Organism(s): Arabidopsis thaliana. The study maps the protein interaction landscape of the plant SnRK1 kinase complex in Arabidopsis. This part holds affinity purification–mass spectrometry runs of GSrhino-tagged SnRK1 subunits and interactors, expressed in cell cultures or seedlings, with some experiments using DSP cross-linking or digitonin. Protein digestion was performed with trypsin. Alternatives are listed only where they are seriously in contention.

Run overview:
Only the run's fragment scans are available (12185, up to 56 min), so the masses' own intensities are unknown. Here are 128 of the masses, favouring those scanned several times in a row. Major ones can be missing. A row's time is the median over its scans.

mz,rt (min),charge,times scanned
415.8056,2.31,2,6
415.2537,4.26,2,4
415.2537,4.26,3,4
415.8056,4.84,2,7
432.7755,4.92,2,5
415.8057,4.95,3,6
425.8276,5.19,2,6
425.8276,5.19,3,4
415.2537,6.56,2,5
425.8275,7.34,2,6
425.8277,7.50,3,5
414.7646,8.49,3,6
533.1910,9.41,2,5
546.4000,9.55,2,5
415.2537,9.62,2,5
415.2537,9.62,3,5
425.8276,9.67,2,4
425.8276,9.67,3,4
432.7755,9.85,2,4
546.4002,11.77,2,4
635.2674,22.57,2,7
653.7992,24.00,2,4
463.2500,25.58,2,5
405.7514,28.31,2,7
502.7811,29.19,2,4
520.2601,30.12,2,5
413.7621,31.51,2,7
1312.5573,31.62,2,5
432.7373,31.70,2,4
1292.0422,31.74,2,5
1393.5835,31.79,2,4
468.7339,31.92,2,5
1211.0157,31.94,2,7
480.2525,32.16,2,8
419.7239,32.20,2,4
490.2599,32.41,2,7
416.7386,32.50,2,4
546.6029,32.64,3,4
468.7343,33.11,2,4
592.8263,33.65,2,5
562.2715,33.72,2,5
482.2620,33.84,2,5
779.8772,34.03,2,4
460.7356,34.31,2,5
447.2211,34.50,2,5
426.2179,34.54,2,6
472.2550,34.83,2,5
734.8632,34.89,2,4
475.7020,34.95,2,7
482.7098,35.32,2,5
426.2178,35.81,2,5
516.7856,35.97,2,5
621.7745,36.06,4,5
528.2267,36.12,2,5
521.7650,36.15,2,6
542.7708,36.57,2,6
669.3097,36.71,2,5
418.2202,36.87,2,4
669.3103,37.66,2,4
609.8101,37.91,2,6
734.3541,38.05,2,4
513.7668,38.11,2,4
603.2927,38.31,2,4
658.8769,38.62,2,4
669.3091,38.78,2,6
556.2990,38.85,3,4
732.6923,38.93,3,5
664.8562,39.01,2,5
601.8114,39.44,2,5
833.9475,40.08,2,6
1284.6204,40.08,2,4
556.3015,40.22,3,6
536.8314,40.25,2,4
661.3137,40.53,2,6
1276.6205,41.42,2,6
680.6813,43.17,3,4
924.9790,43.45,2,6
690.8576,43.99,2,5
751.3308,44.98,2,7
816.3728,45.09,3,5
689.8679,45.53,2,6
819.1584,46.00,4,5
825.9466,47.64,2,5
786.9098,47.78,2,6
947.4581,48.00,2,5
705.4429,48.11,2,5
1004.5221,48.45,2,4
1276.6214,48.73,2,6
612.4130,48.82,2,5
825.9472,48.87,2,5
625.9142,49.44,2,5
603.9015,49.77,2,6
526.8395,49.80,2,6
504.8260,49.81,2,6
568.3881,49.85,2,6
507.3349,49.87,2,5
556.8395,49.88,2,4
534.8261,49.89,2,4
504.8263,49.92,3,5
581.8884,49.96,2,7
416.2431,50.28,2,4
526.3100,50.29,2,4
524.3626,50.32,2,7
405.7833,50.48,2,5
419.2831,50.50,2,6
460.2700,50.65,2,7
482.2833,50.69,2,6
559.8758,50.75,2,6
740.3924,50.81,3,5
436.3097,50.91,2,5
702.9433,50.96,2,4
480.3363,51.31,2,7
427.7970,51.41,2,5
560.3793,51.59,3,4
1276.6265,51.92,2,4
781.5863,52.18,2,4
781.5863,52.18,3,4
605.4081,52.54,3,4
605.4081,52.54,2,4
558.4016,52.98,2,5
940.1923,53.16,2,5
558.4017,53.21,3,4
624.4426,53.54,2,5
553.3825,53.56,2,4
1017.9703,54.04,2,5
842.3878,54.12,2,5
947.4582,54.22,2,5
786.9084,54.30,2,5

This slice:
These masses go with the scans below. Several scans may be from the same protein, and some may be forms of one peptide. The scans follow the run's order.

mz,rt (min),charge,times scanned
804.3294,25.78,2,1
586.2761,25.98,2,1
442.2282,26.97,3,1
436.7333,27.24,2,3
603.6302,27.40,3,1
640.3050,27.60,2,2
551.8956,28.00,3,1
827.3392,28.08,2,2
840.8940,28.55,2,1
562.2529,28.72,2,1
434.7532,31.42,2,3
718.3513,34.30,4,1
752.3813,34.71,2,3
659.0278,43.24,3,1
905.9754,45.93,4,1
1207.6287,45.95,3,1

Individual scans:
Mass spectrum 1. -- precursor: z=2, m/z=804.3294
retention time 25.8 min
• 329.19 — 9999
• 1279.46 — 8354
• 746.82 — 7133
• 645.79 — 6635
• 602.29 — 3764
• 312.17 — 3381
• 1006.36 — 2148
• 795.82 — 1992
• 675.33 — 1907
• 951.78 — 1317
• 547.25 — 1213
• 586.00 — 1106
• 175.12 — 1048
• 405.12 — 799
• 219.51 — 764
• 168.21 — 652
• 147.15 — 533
Interpretation: DSDSQSDRDSGEPGR - strong
From: Chorismate synthase (CBE1, Q56YR0)
Fragment matches: 329.19 = y3, 1279.46 = b12, 746.82 = y14(2+), 645.79 = y12(2+), 602.29 = y6, 312.17 = y3-NH3, 1006.36 = b9, 795.82 = p-NH3(2+), 175.12 = y1

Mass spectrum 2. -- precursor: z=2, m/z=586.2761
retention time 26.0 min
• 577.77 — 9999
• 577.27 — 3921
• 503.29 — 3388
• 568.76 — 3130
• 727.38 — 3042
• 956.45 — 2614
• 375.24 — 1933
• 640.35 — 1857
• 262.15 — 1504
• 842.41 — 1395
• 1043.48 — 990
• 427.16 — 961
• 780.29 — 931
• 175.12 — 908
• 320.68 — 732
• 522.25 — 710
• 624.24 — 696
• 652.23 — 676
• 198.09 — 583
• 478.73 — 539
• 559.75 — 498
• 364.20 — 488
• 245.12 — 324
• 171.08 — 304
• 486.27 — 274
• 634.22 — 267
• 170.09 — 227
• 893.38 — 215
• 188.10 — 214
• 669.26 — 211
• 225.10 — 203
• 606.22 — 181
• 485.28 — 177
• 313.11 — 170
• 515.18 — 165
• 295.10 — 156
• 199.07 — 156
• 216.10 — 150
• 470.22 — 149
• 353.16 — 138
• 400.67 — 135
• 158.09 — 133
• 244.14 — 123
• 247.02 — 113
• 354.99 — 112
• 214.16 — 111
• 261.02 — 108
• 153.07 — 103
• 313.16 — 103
Interpretation: QSNDSHQLSR - very strong
From: Chorismate synthase (CBE1, Q56YR0)
Fragment matches: 577.77 = p-NH3(2+), 577.27 = p-H2O(2+), 503.29 = y4, 727.38 = y6, 956.45 = y8, 375.24 = y3, 640.35 = y5, 262.15 = y2, 842.41 = y7, 1043.48 = y9, 427.16 = b4-H2O, 780.29 = b7-NH3, 175.12 = y1, 320.68 = y5(2+), 522.25 = y9(2+), 652.23 = b6-NH3, 198.09 = b2-H2O, 478.73 = y8(2+), 364.20 = y6(2+), 245.12 = y2-NH3, 486.27 = y4-NH3, 893.38 = b8-NH3, 188.10 = a2, 669.26 = b6, 225.10 = int SH, 485.28 = y4-H2O, 313.11 = b3-NH3, 199.07 = b2-NH3, 216.10 = b2, 470.22 = y8-NH3(2+), 353.16 = int SHQ, 158.09 = y1-NH3, 244.14 = y2-H2O

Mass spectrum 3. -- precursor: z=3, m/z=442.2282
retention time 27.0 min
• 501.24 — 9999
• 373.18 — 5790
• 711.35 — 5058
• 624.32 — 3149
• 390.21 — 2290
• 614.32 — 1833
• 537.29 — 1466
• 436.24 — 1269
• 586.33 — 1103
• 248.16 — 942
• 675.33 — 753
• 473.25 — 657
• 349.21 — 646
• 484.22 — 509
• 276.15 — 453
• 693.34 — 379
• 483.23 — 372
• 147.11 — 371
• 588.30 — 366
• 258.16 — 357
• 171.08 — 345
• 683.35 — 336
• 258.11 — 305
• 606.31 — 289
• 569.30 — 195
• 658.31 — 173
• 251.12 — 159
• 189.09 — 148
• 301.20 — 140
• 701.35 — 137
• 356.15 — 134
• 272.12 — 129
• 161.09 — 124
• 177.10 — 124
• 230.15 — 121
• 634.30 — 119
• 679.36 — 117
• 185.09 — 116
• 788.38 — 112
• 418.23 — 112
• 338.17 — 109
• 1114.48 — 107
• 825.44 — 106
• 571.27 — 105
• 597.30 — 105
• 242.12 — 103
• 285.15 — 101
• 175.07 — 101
Interpretation: RTDQLSSTSTTK - very strong
From: Chorismate synthase (CBE1, Q56YR0)
Fragment matches: 501.24 = b4, 373.18 = b3, 711.35 = y7, 624.32 = y6, 614.32 = b5, 537.29 = y5, 436.24 = y4, 586.33 = a5, 248.16 = y2, 473.25 = a4, 349.21 = y3, 484.22 = b4-NH3, 693.34 = y7-H2O, 483.23 = b4-H2O, 147.11 = y1, 258.16 = b2, 171.08 = int ST-H2O, 683.35 = b6-H2O, 606.31 = y6-H2O, 251.12 = b4(2+), 189.09 = int ST, 701.35 = b6, 356.15 = b3-NH3, 161.09 = int ST-CO, 230.15 = y2-H2O, 788.38 = b7, 418.23 = y4-H2O, 597.30 = b5-NH3, 242.12 = b4-H2O(2+)

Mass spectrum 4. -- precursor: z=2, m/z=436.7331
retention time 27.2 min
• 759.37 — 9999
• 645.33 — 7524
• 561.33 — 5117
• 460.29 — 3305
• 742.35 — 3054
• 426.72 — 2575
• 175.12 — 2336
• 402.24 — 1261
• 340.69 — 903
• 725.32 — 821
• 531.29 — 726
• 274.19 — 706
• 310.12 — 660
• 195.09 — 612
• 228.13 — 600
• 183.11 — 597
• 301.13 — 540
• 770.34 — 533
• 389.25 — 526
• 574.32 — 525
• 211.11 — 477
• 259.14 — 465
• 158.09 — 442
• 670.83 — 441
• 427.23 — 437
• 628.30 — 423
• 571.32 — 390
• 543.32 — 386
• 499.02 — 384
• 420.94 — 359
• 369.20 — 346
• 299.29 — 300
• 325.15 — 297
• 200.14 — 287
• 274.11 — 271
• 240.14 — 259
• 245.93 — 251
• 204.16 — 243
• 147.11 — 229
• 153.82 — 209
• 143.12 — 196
Interpretation: INNEQVR - very strong
Fragment matches: 759.37 = y6, 645.33 = y5, 742.35 = y6-NH3, 175.12 = y1, 402.24 = y3, 531.29 = y4, 274.19 = y2, 228.13 = b2, 211.11 = b2-NH3, 158.09 = y1-NH3, 628.30 = y5-NH3, 325.15 = b3-NH3, 200.14 = a2

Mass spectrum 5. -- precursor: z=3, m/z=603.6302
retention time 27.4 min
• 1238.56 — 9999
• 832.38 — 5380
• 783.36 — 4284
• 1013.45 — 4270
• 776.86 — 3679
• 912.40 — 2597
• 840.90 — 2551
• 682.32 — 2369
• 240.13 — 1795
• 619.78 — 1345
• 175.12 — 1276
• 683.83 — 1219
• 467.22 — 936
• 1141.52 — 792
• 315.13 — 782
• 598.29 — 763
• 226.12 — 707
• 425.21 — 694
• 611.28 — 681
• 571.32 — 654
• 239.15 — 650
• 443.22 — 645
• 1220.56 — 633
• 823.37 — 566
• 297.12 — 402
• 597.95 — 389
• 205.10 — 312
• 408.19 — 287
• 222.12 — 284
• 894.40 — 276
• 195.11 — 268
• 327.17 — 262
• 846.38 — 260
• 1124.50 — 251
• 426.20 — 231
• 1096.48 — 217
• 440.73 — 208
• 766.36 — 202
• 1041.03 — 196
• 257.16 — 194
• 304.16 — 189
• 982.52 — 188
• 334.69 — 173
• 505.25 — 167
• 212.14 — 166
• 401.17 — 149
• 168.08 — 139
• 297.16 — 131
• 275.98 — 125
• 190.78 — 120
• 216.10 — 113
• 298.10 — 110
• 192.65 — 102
Interpretation: KQGEKPQTETSQYER - very strong
From: Chorismate synthase (CBE1, Q56YR0)
Fragment matches: 1238.56 = y10, 832.38 = y14-NH3(2+), 783.36 = y6, 1013.45 = y8, 776.86 = y13(2+), 912.40 = y7, 840.90 = y14(2+), 682.32 = y5, 240.13 = b2-NH3, 619.78 = y10(2+), 175.12 = y1, 683.83 = y11(2+), 467.22 = y3, 1141.52 = y9, 315.13 = int QGE, 598.29 = p-NH3(3+)+i, 226.12 = int PQ, 425.21 = b4-H2O, 611.28 = y10-NH3(2+), 571.32 = b5, 239.15 = b2-H2O, 443.22 = b4, 1220.56 = y10-H2O, 297.12 = int QGE-H2O, 597.95 = p-NH3(3+), 894.40 = y7-H2O, 327.17 = int PQT, 426.20 = b4-NH3, 440.73 = b8-NH3(2+), 257.16 = b2, 304.16 = y2, 334.69 = b6(2+), 505.25 = b9-NH3(2+), 297.16 = b3-NH3, 216.10 = int SQ

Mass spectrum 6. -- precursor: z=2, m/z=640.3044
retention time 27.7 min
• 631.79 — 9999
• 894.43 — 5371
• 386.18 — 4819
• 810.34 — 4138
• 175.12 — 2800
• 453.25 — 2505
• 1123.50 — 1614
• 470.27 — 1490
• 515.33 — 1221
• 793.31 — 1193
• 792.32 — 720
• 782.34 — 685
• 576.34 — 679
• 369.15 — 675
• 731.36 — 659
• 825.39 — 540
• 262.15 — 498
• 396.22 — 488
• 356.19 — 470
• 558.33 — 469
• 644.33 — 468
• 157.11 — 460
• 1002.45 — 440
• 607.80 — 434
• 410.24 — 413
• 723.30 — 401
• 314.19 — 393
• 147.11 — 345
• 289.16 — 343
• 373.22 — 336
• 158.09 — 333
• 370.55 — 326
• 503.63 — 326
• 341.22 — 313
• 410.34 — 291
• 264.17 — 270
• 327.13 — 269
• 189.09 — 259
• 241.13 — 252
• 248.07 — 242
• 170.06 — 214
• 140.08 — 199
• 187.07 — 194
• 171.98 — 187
Interpretation: RNDYSSSPPTR - very strong
From: Chorismate synthase (CBE1, Q56YR0)
Fragment matches: 631.79 = p-NH3(2+), 894.43 = y8, 386.18 = b3, 810.34 = b7, 175.12 = y1, 453.25 = y4-NH3, 1123.50 = y10, 470.27 = y4, 793.31 = b7-NH3, 792.32 = b7-H2O, 782.34 = a7, 369.15 = b3-NH3, 731.36 = y7, 356.19 = y3-NH3, 644.33 = y6, 157.11 = y1-H2O, 723.30 = b6, 373.22 = y3, 158.09 = y1-NH3

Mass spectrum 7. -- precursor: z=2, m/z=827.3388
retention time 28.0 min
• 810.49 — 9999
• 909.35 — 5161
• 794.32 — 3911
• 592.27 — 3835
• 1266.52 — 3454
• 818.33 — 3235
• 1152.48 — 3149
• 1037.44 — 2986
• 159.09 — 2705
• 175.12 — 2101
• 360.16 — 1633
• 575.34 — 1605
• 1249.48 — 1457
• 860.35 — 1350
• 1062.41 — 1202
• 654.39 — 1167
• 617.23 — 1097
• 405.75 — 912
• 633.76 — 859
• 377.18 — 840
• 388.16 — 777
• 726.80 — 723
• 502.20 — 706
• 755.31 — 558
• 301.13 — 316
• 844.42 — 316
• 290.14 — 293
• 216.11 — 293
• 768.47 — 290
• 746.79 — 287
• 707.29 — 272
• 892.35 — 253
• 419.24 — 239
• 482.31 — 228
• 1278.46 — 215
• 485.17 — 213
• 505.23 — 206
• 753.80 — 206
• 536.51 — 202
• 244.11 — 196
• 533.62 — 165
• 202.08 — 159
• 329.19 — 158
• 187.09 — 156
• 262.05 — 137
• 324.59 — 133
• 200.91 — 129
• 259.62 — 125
Interpretation: SGGWNDKDSDSQSDR - very strong
From: Chorismate synthase (CBE1, Q56YR0)
Fragment matches: 909.35 = y8, 794.32 = y7, 592.27 = y5, 1266.52 = y11, 818.33 = p-H2O(2+), 1152.48 = y10, 1037.44 = y9, 159.09 = imm W, 175.12 = y1, 360.16 = a4, 860.35 = b8, 1062.41 = b10, 617.23 = b6, 633.76 = y11(2+), 377.18 = y3, 388.16 = b4, 726.80 = y12(2+), 502.20 = b5, 755.31 = y13(2+), 301.13 = int WN, 290.14 = y2, 216.11 = int GW-CO, 746.79 = y13-NH3(2+), 707.29 = y6, 485.17 = b5-NH3, 505.23 = y4, 244.11 = int GW, 202.08 = b3

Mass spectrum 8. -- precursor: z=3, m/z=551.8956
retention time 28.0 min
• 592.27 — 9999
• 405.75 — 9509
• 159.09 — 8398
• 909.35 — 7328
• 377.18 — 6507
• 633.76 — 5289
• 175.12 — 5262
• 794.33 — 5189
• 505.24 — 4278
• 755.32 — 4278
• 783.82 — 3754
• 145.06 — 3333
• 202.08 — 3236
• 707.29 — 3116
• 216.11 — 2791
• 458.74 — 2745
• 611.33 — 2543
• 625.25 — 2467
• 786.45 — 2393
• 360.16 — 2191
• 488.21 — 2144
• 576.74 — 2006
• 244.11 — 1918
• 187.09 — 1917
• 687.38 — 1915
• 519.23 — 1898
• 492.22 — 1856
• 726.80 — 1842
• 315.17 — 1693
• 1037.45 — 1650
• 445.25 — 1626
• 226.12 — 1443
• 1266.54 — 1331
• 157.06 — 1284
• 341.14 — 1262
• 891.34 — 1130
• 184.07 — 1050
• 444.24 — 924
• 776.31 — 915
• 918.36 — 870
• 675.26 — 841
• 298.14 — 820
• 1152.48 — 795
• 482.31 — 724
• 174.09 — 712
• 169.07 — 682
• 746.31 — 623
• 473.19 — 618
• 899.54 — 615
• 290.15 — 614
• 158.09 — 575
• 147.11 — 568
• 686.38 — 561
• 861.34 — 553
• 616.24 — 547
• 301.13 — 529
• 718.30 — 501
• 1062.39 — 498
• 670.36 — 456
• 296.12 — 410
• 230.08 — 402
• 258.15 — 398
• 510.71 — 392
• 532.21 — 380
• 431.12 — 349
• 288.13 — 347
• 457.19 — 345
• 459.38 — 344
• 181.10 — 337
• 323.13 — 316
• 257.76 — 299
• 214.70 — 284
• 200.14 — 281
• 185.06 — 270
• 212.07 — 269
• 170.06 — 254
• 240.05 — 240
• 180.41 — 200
The same neutral mass as scan 7, in a different charge state and at about the same time. Shared peaks include that scan's y6, y7, y8, y9, y10, y11(2+), y12(2+) and y13(2+).
Interpretation: SGGWNDKDSDSQSDR - very strong
From: Chorismate synthase (CBE1, Q56YR0)
Fragment matches: 592.27 = y5, 159.09 = imm W, 909.35 = y8, 377.18 = y3, 633.76 = y11(2+), 175.12 = y1, 794.33 = y7, 505.24 = y4, 755.32 = y13(2+), 783.82 = y14(2+), 145.06 = b2, 202.08 = b3, 707.29 = y6, 216.11 = int GW-CO, 625.25 = y11-NH3(2+), 488.21 = y4-NH3, 576.74 = y10(2+), 244.11 = int GW, 519.23 = y9(2+), 726.80 = y12(2+), 1037.45 = y9, 891.34 = y8-H2O, 184.07 = b3-H2O, 776.31 = y7-H2O, 1152.48 = y10, 174.09 = a3, 746.31 = y13-H2O(2+), 290.15 = y2, 158.09 = y1-NH3, 301.13 = int WN, 718.30 = y12-NH3(2+), 230.08 = int ND, 510.71 = y9-NH3(2+), 288.13 = y5-NH3(2+)

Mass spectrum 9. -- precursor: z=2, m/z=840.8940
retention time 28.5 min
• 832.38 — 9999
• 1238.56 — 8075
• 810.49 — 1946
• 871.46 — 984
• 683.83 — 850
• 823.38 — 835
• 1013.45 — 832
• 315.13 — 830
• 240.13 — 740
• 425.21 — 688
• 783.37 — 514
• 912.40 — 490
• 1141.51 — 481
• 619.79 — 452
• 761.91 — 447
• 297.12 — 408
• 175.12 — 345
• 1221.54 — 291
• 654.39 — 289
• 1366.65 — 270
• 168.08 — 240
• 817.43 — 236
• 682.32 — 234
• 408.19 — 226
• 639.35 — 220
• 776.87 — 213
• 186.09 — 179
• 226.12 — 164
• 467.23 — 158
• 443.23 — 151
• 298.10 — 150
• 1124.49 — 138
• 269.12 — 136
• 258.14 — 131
Relative to scan 5, this peptide measures about 128.10 Da lighter. Shared peaks include scan 5's y6, y7, y8, y9, y10, y10(2+), y11(2+) and y13(2+). Moved by the same mass: that scan's b4 to 315.13 (b3 here), b5 to 443.23 (b4 here).
Interpretation: QGEKPQTETSQYER - very strong
From: Chorismate synthase (CBE1, Q56YR0)
Fragment matches: 832.38 = p-NH3(2+), 1238.56 = y10, 683.83 = y11(2+), 1013.45 = y8, 315.13 = b3, 240.13 = int EK-H2O, 425.21 = b4-H2O, 783.37 = y6, 912.40 = y7, 1141.51 = y9, 619.79 = y10(2+), 297.12 = b3-H2O, 175.12 = y1, 1221.54 = y10-NH3, 1366.65 = y11, 168.08 = b2-H2O, 682.32 = y5, 776.87 = y13(2+), 186.09 = b2, 226.12 = int PQ, 467.23 = y3, 443.23 = b4, 1124.49 = y9-NH3, 258.14 = int EK

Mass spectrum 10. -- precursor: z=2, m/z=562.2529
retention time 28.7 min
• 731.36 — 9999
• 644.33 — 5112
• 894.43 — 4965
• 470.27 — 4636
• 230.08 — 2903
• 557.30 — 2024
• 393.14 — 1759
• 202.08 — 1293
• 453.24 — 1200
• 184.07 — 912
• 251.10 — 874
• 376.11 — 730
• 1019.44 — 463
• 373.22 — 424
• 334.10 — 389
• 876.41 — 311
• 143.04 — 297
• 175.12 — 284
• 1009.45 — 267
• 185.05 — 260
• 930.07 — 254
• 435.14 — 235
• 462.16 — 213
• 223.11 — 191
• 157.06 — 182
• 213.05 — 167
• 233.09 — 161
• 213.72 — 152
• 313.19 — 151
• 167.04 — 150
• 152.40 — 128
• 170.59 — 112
Against scan 6, this peptide measures about 156.10 Da lighter. Recurring here: scan 6's y1, y3, y4, y6, y7 and y8. Moved by the same mass: that scan's b3 to 230.08 (b2 here).
Interpretation: NDYSSSPPTR - very strong
From: Chorismate synthase (CBE1, Q56YR0)
Fragment matches: 731.36 = y7, 644.33 = y6, 894.43 = y8, 470.27 = y4, 230.08 = b2, 557.30 = y5, 393.14 = b3, 202.08 = a2, 453.24 = y4-NH3, 251.10 = int YS, 376.11 = b3-NH3, 373.22 = y3, 175.12 = y1, 1009.45 = y9, 462.16 = b4-H2O, 223.11 = int YS-CO, 213.05 = b2-NH3, 233.09 = int YS-H2O

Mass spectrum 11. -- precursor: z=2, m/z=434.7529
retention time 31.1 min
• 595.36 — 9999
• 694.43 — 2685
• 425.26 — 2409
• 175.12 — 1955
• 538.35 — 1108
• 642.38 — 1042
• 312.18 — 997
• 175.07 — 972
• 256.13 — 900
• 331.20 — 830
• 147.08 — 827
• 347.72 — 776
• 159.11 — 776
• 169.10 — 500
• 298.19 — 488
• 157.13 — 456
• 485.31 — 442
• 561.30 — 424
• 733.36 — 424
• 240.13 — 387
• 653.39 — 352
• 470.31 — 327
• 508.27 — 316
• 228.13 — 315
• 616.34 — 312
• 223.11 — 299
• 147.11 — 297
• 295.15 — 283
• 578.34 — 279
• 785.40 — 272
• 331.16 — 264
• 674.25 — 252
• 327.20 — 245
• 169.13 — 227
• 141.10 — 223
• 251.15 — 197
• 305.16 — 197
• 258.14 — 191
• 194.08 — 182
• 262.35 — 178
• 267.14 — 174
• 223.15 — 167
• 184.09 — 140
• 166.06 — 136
Interpretation: SSVGIIHR - very strong
From: Deoxynucleoside kinase domain-containing protein (AN1_LOCUS6234, A0A654ENJ6)
Fragment matches: 595.36 = y5, 694.43 = y6, 425.26 = y3, 175.12 = y1, 538.35 = y4, 312.18 = y2, 175.07 = b2, 256.13 = b3-H2O, 147.08 = a2, 347.72 = y6(2+), 298.19 = y5(2+), 295.15 = y2-NH3, 578.34 = y5-NH3, 331.16 = b4, 251.15 = int IH

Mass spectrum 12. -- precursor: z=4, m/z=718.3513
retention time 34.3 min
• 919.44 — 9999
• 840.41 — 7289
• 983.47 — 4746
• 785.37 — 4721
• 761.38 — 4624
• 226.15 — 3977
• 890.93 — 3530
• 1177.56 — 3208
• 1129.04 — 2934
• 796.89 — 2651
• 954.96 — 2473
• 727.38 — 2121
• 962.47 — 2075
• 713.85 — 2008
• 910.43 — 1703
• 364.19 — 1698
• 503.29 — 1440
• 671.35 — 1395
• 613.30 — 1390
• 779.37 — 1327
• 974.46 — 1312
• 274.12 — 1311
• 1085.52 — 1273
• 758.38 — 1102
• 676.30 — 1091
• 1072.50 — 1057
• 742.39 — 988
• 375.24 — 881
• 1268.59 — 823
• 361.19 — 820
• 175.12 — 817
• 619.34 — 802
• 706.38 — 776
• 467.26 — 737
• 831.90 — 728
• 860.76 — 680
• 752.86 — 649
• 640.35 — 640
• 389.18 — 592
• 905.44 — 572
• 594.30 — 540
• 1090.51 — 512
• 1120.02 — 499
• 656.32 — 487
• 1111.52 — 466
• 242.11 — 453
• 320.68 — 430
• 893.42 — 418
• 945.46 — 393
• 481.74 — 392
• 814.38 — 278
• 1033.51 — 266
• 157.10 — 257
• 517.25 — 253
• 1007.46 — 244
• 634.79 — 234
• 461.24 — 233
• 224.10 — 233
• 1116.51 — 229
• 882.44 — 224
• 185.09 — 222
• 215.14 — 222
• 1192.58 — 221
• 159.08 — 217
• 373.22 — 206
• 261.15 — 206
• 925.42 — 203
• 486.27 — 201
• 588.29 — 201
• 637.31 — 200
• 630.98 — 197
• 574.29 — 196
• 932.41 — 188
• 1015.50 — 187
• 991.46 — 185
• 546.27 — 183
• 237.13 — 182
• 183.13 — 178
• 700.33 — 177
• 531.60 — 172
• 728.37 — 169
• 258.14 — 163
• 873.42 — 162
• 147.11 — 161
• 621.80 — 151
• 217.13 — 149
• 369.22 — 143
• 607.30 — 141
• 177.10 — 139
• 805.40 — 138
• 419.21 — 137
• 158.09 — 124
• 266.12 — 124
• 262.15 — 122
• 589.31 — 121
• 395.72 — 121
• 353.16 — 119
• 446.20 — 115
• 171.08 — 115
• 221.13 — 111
Relative to scan 2, this peptide measures about 1698.84 Da heavier. Shared peaks include scan 2's y1, y2, y3, y4, y5, y5(2+), y6 and y6(2+).
Interpretation: GSFPKPSGFGAGTSAPRPQSNDSHQLSR - very strong
From: Chorismate synthase (CBE1, Q56YR0)
Fragment matches: 919.44 = y17(2+), 840.41 = y15(2+), 983.47 = y19(2+), 785.37 = y23(3+), 761.38 = y13(2+), 226.15 = int PK, 890.93 = y16(2+), 1177.56 = y23(2+), 1129.04 = y22(2+), 796.89 = y14(2+), 954.96 = y18(2+), 727.38 = y6, 962.47 = b10, 713.85 = p-H2O(4+), 910.43 = y17-H2O(2+), 364.19 = y6(2+), 503.29 = y4, 613.30 = y17(3+), 974.46 = y19-H2O(2+), 274.12 = b3-H2O, 1085.52 = y21(2+), 758.38 = b8, 1072.50 = b22(2+), 375.24 = y3, 1268.59 = y11, 361.19 = a4, 175.12 = y1, 467.26 = int PKPSG, 831.90 = y15-NH3(2+), 752.86 = y13-NH3(2+), 640.35 = y5, 389.18 = b4, 905.44 = b9, 594.30 = y16(3+), 1090.51 = b12, 1120.02 = y22-H2O(2+), 242.11 = int PSG, 320.68 = y5(2+), 481.74 = b10(2+), 1033.51 = b11, 157.10 = int PS-CO, 517.25 = b11(2+), 634.79 = y11(2+), 224.10 = int PSG-H2O, 185.09 = int PS, 373.22 = int FPK, 486.27 = y4-NH3, 1015.50 = b11-H2O, 531.60 = y14(3+), 158.09 = y1-NH3, 266.12 = int HQ, 262.15 = y2, 353.16 = int SHQ, 446.20 = int PSGFG

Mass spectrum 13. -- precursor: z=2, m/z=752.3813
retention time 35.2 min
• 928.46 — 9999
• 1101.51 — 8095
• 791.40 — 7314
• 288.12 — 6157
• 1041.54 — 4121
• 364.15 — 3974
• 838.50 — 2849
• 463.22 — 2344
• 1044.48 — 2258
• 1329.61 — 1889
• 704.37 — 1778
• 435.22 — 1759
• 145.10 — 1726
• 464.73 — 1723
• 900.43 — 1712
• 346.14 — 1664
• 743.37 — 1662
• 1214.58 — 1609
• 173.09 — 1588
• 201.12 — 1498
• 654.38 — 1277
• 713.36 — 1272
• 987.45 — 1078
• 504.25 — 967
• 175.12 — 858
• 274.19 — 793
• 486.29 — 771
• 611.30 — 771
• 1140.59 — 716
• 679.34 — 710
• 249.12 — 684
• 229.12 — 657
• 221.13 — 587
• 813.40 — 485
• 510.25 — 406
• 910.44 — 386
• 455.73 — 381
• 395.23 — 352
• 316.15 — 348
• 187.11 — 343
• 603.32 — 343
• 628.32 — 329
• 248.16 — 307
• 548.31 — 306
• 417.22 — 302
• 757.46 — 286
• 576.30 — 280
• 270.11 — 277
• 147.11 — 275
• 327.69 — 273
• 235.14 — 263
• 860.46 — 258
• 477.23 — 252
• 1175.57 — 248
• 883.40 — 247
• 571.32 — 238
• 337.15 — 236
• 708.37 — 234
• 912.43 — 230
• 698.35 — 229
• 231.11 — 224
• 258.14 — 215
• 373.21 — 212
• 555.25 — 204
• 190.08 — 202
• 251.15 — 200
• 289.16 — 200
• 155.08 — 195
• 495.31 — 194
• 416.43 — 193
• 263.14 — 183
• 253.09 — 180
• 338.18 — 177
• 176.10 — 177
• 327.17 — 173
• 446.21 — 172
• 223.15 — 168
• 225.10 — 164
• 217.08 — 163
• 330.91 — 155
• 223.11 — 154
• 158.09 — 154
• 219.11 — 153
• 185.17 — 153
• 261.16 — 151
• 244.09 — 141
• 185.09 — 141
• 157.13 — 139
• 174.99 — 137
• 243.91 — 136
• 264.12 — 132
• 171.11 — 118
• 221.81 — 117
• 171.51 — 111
Interpretation: unknown

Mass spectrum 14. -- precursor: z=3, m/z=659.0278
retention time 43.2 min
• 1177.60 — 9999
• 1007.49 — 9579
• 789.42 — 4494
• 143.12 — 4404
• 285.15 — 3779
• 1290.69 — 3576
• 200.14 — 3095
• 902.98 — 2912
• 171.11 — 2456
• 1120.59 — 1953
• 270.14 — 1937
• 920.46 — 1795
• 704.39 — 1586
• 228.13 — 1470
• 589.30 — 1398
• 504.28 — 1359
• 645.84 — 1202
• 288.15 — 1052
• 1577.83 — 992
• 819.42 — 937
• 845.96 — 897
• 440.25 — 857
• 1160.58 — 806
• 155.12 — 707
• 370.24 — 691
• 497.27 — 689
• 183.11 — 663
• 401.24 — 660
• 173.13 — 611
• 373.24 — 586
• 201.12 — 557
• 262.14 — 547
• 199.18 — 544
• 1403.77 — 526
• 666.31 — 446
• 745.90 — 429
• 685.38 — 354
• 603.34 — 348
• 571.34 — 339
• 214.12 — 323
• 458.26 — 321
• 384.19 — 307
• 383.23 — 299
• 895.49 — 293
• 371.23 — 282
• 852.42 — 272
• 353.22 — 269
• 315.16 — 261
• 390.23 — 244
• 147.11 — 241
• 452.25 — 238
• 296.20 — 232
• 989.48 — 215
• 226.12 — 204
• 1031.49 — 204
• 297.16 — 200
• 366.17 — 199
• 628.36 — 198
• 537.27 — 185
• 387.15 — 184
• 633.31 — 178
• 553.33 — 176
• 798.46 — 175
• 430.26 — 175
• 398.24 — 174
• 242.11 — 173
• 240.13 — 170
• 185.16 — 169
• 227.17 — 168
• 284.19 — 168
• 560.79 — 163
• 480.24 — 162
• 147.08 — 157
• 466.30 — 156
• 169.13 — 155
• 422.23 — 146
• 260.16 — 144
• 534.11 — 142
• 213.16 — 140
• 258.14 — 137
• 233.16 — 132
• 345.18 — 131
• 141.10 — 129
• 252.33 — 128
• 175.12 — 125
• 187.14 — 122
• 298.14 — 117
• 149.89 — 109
Interpretation: AVNISSLLGISTDTVNKDK - very strong
From: Chorismate synthase (CBE1, Q56YR0)
Fragment matches: 1177.60 = y11, 1007.49 = y9, 789.42 = y15(2+), 143.12 = a2, 285.15 = b3, 1290.69 = y12, 200.14 = int NI-CO, 902.98 = y17(2+), 171.11 = b2, 1120.59 = y10, 270.14 = int ISS-H2O, 920.46 = y8, 704.39 = y6, 228.13 = int NI, 589.30 = y11(2+), 504.28 = y4, 645.84 = y12(2+), 288.15 = int ISS, 1577.83 = y15, 819.42 = y7, 845.96 = y16(2+), 1160.58 = y11-NH3, 370.24 = a4, 183.11 = int IS-H2O, 401.24 = int ISSL, 173.13 = int IS-CO, 201.12 = int IS, 262.14 = y2, 199.18 = int LL-CO, 1403.77 = y13, 745.90 = y14(2+), 685.38 = b7, 603.34 = y5, 214.12 = int VN, 371.23 = int SLLG, 315.16 = int NIS, 390.23 = y3, 147.11 = y1, 989.48 = y9-H2O, 297.16 = int NIS-H2O, 798.46 = b8, 398.24 = b4, 240.13 = int GIS-H2O, 227.17 = int LL, 258.14 = int GIS

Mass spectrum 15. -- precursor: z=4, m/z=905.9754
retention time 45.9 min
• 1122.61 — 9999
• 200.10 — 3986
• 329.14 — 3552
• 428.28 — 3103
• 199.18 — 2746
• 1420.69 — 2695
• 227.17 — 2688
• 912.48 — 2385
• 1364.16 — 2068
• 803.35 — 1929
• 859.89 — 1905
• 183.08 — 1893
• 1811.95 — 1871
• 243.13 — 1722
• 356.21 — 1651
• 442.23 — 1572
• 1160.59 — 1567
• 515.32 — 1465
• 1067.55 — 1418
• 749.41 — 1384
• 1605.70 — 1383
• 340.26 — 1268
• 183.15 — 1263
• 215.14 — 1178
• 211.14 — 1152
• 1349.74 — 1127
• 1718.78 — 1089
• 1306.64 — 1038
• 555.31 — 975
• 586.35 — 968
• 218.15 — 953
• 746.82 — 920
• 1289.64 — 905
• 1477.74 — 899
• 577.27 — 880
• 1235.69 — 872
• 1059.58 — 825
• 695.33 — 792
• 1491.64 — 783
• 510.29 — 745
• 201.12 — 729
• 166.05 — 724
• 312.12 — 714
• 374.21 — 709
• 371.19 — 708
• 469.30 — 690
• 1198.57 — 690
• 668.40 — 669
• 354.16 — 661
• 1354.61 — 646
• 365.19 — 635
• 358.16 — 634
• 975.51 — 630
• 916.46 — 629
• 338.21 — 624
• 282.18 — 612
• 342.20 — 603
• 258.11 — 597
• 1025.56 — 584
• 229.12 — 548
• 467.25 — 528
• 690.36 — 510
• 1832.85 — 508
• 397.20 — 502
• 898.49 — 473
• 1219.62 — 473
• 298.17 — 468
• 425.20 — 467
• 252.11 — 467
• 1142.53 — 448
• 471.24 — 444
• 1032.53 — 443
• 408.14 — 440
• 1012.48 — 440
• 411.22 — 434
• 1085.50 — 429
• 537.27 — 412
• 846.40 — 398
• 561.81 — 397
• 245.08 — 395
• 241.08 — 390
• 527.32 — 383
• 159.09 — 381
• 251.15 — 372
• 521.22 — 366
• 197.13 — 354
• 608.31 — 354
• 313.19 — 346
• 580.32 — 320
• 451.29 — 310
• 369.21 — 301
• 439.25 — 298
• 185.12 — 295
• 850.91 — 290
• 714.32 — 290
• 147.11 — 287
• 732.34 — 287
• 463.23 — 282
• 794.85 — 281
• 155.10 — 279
Interpretation: AQELLLILDEYWANHPDLHNIPIYYASPLAK - very strong
From: Cleavage and polyadenylation specificity factor subunit 3-I (CPSF73-I, Q9C952)
Fragment matches: 1122.61 = y10, 200.10 = b2, 329.14 = b3, 428.28 = y4, 199.18 = int LL-CO, 1420.69 = y24(2+), 227.17 = int LL, 912.48 = y8, 1364.16 = y23(2+), 183.08 = b2-NH3, 1811.95 = y16, 243.13 = int EL, 356.21 = int ELL, 442.23 = b4, 1160.59 = y20(2+), 515.32 = y5, 1067.55 = y19(2+), 749.41 = y7, 340.26 = int LLL, 183.15 = int IP-CO, 215.14 = int EL-CO, 211.14 = int IP, 1349.74 = y12, 1306.64 = y22(2+), 555.31 = b5, 586.35 = y6, 218.15 = y2, 1289.64 = b22-H2O(2+), 577.27 = int PDLHN, 1235.69 = y11, 695.33 = int PIYYAS, 312.12 = b3-NH3, 374.21 = int PIY, 371.19 = int QEL, 469.30 = int ELLL, 668.40 = b6, 365.19 = int LHN, 358.16 = int LDE, 338.21 = int ELL-H2O, 282.18 = int PLA, 342.20 = int ILD, 258.11 = int QE, 1025.56 = y9, 229.12 = int LD, 425.20 = b4-NH3, 252.11 = int NH, 471.24 = int ILDE, 408.14 = int DEY, 561.81 = y10(2+), 245.08 = int DE, 527.32 = a5, 159.09 = imm W, 251.15 = int LH, 521.22 = int LDEY, 608.31 = int PIYYA, 369.21 = int ASPL, 147.11 = y1, 463.23 = int HPDL

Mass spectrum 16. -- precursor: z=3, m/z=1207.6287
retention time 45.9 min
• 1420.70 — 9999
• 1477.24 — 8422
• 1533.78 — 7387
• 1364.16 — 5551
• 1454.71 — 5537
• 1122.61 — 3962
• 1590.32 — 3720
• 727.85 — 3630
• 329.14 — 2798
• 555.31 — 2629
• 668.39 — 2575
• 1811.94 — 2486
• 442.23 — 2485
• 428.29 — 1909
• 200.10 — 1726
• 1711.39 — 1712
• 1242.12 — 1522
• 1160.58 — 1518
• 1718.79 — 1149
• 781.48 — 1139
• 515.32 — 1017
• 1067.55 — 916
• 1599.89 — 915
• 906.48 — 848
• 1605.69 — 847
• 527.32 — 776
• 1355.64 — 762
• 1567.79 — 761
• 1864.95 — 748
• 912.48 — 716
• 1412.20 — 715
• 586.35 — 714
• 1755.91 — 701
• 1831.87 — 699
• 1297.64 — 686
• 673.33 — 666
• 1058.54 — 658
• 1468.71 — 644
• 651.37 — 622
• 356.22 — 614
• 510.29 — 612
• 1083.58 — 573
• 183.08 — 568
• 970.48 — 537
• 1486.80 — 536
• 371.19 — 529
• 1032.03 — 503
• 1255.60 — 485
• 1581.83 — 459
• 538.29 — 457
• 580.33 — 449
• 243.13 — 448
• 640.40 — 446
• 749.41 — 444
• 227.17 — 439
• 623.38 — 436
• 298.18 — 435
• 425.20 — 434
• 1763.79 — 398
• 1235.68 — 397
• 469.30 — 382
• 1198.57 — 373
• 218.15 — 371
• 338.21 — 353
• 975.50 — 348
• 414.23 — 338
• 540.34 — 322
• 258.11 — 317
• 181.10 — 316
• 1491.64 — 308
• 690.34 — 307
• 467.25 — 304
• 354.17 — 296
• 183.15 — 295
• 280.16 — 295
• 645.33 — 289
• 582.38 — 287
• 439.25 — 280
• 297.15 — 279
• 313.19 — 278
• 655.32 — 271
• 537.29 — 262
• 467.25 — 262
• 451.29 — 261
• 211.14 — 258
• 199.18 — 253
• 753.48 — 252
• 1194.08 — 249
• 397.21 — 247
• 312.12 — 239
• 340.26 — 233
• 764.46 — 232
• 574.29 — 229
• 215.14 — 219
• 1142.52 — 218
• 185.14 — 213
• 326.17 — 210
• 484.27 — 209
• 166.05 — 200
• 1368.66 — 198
Same neutral mass as scan 15, at another charge and at about the same time. The peaks in common include scan 15's y7, y8, y10, y16, y19(2+), y20(2+), y23(2+) and y24(2+).
Interpretation: AQELLLILDEYWANHPDLHNIPIYYASPLAK - very strong
From: Cleavage and polyadenylation specificity factor subunit 3-I (CPSF73-I, Q9C952)
Fragment matches: 1420.70 = y24(2+), 1477.24 = y25(2+), 1533.78 = y26(2+), 1364.16 = y23(2+), 1122.61 = y10, 1590.32 = y27(2+), 329.14 = b3, 555.31 = b5, 668.39 = b6, 1811.94 = y16, 442.23 = b4, 428.29 = y4, 200.10 = b2, 1711.39 = y29(2+), 1242.12 = y21(2+), 1160.58 = y20(2+), 781.48 = b7, 515.32 = y5, 1067.55 = y19(2+), 1599.89 = y14, 906.48 = y16(2+), 527.32 = a5, 1355.64 = y23-NH3(2+), 912.48 = y8, 1412.20 = y24-NH3(2+), 586.35 = y6, 1297.64 = y22-H2O(2+), 1058.54 = y19-H2O(2+), 651.37 = b6-NH3, 356.22 = int ELL, 183.08 = b2-NH3, 1486.80 = y13, 371.19 = int QEL, 1032.03 = y18(2+), 243.13 = int EL, 640.40 = a6, 749.41 = y7, 227.17 = int LL, 298.18 = int SPL, 425.20 = b4-NH3, 469.30 = int ELLL, 218.15 = y2, 338.21 = int ELL-H2O, 414.23 = a4, 258.11 = int QE, 183.15 = int IP-CO, 280.16 = int SPL-H2O, 537.29 = b5-H2O, 211.14 = int IP, 199.18 = int LL-CO, 753.48 = a7, 312.12 = b3-NH3, 340.26 = int LLL, 764.46 = b7-NH3, 215.14 = int EL-CO, 326.17 = int PDL, 484.27 = int QELL

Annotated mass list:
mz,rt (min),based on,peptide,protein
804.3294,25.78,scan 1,DSDSQSDRDSGEPGR,CBE1
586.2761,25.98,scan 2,QSNDSHQLSR,CBE1
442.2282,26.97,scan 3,RTDQLSSTSTTK,CBE1
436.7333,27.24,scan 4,INNEQVR,-
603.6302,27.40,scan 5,KQGEKPQTETSQYER,CBE1
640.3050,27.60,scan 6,RNDYSSSPPTR,CBE1
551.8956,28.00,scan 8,SGGWNDKDSDSQSDR,CBE1
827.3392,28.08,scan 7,SGGWNDKDSDSQSDR,CBE1
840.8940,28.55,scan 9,QGEKPQTETSQYER,CBE1
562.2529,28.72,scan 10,NDYSSSPPTR,CBE1
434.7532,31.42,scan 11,SSVGIIHR,Deoxynucleoside kinase domain-containing protein (A0A654ENJ6)
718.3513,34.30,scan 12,GSFPKPSGFGAGTSAPRPQSNDSHQLSR,CBE1
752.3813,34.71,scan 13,not assigned,-
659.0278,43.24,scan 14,AVNISSLLGISTDTVNKDK,CBE1
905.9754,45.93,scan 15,AQELLLILDEYWANHPDLHNIPIYYASPLAK,CPSF73-I
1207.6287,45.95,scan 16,AQELLLILDEYWANHPDLHNIPIYYASPLAK,CPSF73-I

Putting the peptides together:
- Scans 1, 2, 3, 5, 6, 7, 8, 9, 10, 12 and 14: 10 peptides of Chorismate synthase (CBE1, Q56YR0). These scans cover residues 83-93, 111-132, 154-181, 317-331, 381-399 and 541-552 of its 991 residues.